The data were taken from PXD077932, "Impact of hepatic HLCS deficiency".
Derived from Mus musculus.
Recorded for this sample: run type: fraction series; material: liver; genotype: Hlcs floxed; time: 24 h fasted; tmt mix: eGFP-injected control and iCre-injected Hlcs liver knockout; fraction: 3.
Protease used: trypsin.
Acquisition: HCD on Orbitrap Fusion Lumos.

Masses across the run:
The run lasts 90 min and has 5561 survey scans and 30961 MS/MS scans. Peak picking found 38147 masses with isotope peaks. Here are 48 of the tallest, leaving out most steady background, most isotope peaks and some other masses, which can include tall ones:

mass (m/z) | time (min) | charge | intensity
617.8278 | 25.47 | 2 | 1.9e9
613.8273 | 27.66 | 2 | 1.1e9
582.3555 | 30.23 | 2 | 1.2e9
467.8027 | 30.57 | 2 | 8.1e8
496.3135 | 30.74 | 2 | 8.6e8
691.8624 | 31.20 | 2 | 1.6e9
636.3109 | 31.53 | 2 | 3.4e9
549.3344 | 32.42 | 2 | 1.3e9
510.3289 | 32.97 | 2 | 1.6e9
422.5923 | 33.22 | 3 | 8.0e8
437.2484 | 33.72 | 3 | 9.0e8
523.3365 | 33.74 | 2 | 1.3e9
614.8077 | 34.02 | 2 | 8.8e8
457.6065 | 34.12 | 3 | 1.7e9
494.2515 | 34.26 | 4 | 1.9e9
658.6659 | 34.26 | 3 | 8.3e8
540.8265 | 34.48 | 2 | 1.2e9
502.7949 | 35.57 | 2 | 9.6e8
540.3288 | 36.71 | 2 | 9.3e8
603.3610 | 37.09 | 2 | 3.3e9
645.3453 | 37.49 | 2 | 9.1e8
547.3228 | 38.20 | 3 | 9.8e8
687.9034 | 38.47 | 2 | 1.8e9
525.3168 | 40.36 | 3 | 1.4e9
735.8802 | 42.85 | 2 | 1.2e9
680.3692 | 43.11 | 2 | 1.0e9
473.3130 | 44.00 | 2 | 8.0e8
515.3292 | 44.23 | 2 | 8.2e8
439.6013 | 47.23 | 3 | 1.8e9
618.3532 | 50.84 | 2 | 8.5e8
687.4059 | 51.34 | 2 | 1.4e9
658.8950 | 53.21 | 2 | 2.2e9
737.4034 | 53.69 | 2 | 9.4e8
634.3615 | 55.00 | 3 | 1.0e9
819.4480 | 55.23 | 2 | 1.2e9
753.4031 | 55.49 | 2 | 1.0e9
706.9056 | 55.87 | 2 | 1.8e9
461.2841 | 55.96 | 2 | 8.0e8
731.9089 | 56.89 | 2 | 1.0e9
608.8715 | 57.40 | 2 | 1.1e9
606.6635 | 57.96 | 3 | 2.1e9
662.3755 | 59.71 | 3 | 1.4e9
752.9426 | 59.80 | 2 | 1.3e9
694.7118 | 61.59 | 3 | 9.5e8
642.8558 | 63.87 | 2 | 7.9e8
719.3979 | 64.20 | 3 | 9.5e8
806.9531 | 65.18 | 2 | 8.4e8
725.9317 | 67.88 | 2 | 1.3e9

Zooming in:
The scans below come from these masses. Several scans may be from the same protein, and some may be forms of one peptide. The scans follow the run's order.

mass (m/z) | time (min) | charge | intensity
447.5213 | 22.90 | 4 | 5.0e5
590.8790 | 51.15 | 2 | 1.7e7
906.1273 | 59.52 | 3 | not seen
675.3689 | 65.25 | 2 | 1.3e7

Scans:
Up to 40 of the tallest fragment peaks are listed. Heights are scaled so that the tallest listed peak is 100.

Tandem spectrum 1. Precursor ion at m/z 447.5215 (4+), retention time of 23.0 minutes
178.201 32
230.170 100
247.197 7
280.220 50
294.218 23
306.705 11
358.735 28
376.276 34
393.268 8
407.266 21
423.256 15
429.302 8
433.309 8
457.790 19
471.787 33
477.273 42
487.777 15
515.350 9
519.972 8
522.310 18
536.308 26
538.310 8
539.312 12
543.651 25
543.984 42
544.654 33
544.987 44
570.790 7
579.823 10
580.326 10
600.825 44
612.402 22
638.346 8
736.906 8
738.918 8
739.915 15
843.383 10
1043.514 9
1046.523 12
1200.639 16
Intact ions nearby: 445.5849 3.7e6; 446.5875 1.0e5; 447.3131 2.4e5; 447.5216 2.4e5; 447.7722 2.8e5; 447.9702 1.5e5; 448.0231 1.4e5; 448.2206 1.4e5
Assigned peaks: {"376.276": "y1", "358.735": "y4^2", "423.256": "y5^2", "487.777": "y6^2", "1200.639": "y8", "600.825": "y8^2", "294.218": "b1^2", "407.266": "b3^2", "471.787": "b4^2", "536.308": "b5^2", "579.823": "b6^2", "515.350": "y2-17", "612.402": "y3-17", "306.705": "y3-17^2", "230.170": "tag ion", "580.326": "b6^2 isotope"}
Leading candidate: (tmt)-K(tmt)PEEESPRK(tmt) (prob. 99%)
Protein: Nuclear autoantigenic sperm protein (Nasp, Q99MD9)

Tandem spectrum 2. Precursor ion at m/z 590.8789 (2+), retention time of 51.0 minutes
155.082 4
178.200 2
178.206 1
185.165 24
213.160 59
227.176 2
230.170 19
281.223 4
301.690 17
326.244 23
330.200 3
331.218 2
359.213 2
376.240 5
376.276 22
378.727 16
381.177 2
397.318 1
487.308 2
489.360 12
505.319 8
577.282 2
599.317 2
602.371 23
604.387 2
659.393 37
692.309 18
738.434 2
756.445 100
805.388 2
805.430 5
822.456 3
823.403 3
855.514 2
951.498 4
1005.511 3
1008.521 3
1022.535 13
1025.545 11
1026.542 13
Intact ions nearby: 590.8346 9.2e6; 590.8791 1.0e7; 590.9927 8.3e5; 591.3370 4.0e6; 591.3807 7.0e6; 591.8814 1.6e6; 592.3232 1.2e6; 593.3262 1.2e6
Assigned peaks: {"376.276": "y1", "505.319": "y2", "602.371": "y3", "659.393": "y4", "330.200": "y4^2", "756.445": "y5", "378.727": "y5^2", "855.514": "y6", "213.160": "b2", "326.244": "b3", "487.308": "y2-18", "738.434": "y5-18", "185.165": "a2", "155.082": "int PG", "227.176": "int LL", "381.177": "int PGPE", "230.170": "tag ion"}
Leading candidate: VLLVPGPEK(tmt) (prob. 99%)
Protein: Synaptic vesicle membrane protein VAT-1 homolog (Vat1, Q62465)

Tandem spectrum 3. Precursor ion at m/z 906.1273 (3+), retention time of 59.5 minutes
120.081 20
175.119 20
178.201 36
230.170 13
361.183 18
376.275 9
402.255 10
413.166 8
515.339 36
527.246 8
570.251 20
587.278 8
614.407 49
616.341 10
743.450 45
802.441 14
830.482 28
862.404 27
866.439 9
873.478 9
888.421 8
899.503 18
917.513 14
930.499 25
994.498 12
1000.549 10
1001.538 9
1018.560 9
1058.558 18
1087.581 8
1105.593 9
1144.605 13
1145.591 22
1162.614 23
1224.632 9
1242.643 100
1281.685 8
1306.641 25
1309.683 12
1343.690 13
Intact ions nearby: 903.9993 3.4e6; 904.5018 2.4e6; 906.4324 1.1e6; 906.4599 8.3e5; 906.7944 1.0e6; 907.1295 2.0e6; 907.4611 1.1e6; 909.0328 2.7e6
Assigned peaks: {"175.119": "y1", "866.439": "y8", "994.498": "y10", "1306.641": "y14", "402.255": "b2", "515.339": "b3", "614.407": "b4", "743.450": "b5", "830.482": "b6", "917.513": "b7", "1018.560": "b8", "1105.593": "b9", "1162.614": "b10", "1309.683": "b11", "616.341": "y6-64", "802.441": "y8-64", "873.478": "y9-64", "930.499": "y10-64", "1001.538": "y11-64", "1058.558": "y12-64", "1145.591": "y13-64", "1242.643": "y14-64", "1343.690": "y15-64", "899.503": "b7-18", "1000.549": "b8-18", "1087.581": "b9-18", "1144.605": "b10-18", "1281.685": "a11", "120.081": "imm(F)", "230.170": "tag ion"}
Leading candidate: (tmt)-ATLVESSTSGFTPSGAGASVSM(ox)IASR (prob. 99%)
Protein: Nuclear autoantigenic sperm protein (Nasp, Q99MD9)

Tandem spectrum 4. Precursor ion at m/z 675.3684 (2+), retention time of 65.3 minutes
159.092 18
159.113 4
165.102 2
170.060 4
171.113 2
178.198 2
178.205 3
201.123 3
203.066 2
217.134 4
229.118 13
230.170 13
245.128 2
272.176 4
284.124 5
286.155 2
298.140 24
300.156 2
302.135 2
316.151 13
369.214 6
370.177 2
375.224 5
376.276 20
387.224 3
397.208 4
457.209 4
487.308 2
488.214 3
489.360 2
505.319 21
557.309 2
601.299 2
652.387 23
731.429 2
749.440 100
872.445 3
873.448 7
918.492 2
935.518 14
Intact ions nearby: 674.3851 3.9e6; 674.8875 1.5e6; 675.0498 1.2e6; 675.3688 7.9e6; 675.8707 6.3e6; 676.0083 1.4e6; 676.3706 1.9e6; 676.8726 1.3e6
Assigned peaks: {"376.276": "y1", "505.319": "y2", "652.387": "y3", "749.440": "y4", "375.224": "y4^2", "935.518": "y5", "229.118": "b2", "316.151": "b3", "601.299": "b5", "487.308": "y2-18", "731.429": "y4-18", "918.492": "y5-17", "298.140": "b3-18", "397.208": "b4-18", "201.123": "a2", "203.066": "int DS", "217.134": "int PF-28", "245.128": "int PF", "284.124": "int DSV-18", "286.155": "int VW", "302.135": "int DSV", "488.214": "int DSVW", "159.092": "imm(W)", "230.170": "tag ion"}
Leading candidate: IDSVWPFEK(tmt) (prob. 99%)
Protein: Synaptic vesicle membrane protein VAT-1 homolog (Vat1, Q62465)

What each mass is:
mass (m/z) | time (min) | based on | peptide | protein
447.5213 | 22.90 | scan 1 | (tmt)-K(tmt)PEEESPRK(tmt) | Nasp
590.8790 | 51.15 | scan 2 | VLLVPGPEK(tmt) | Vat1
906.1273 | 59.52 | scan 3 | (tmt)-ATLVESSTSGFTPSGAGASVSM(ox)IASR | Nasp
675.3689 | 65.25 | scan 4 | IDSVWPFEK(tmt) | Vat1

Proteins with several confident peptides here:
- Scans 1 and 3: 2 peptides of Nuclear autoantigenic sperm protein (Nasp, Q99MD9). These scans cover residues 658-683 and 707-715 of its 773 residues.
- Scans 2 and 4: 2 peptides of Synaptic vesicle membrane protein VAT-1 homolog (Vat1, Q62465). These scans cover residues 371-379 and 396-404 of its 406 residues.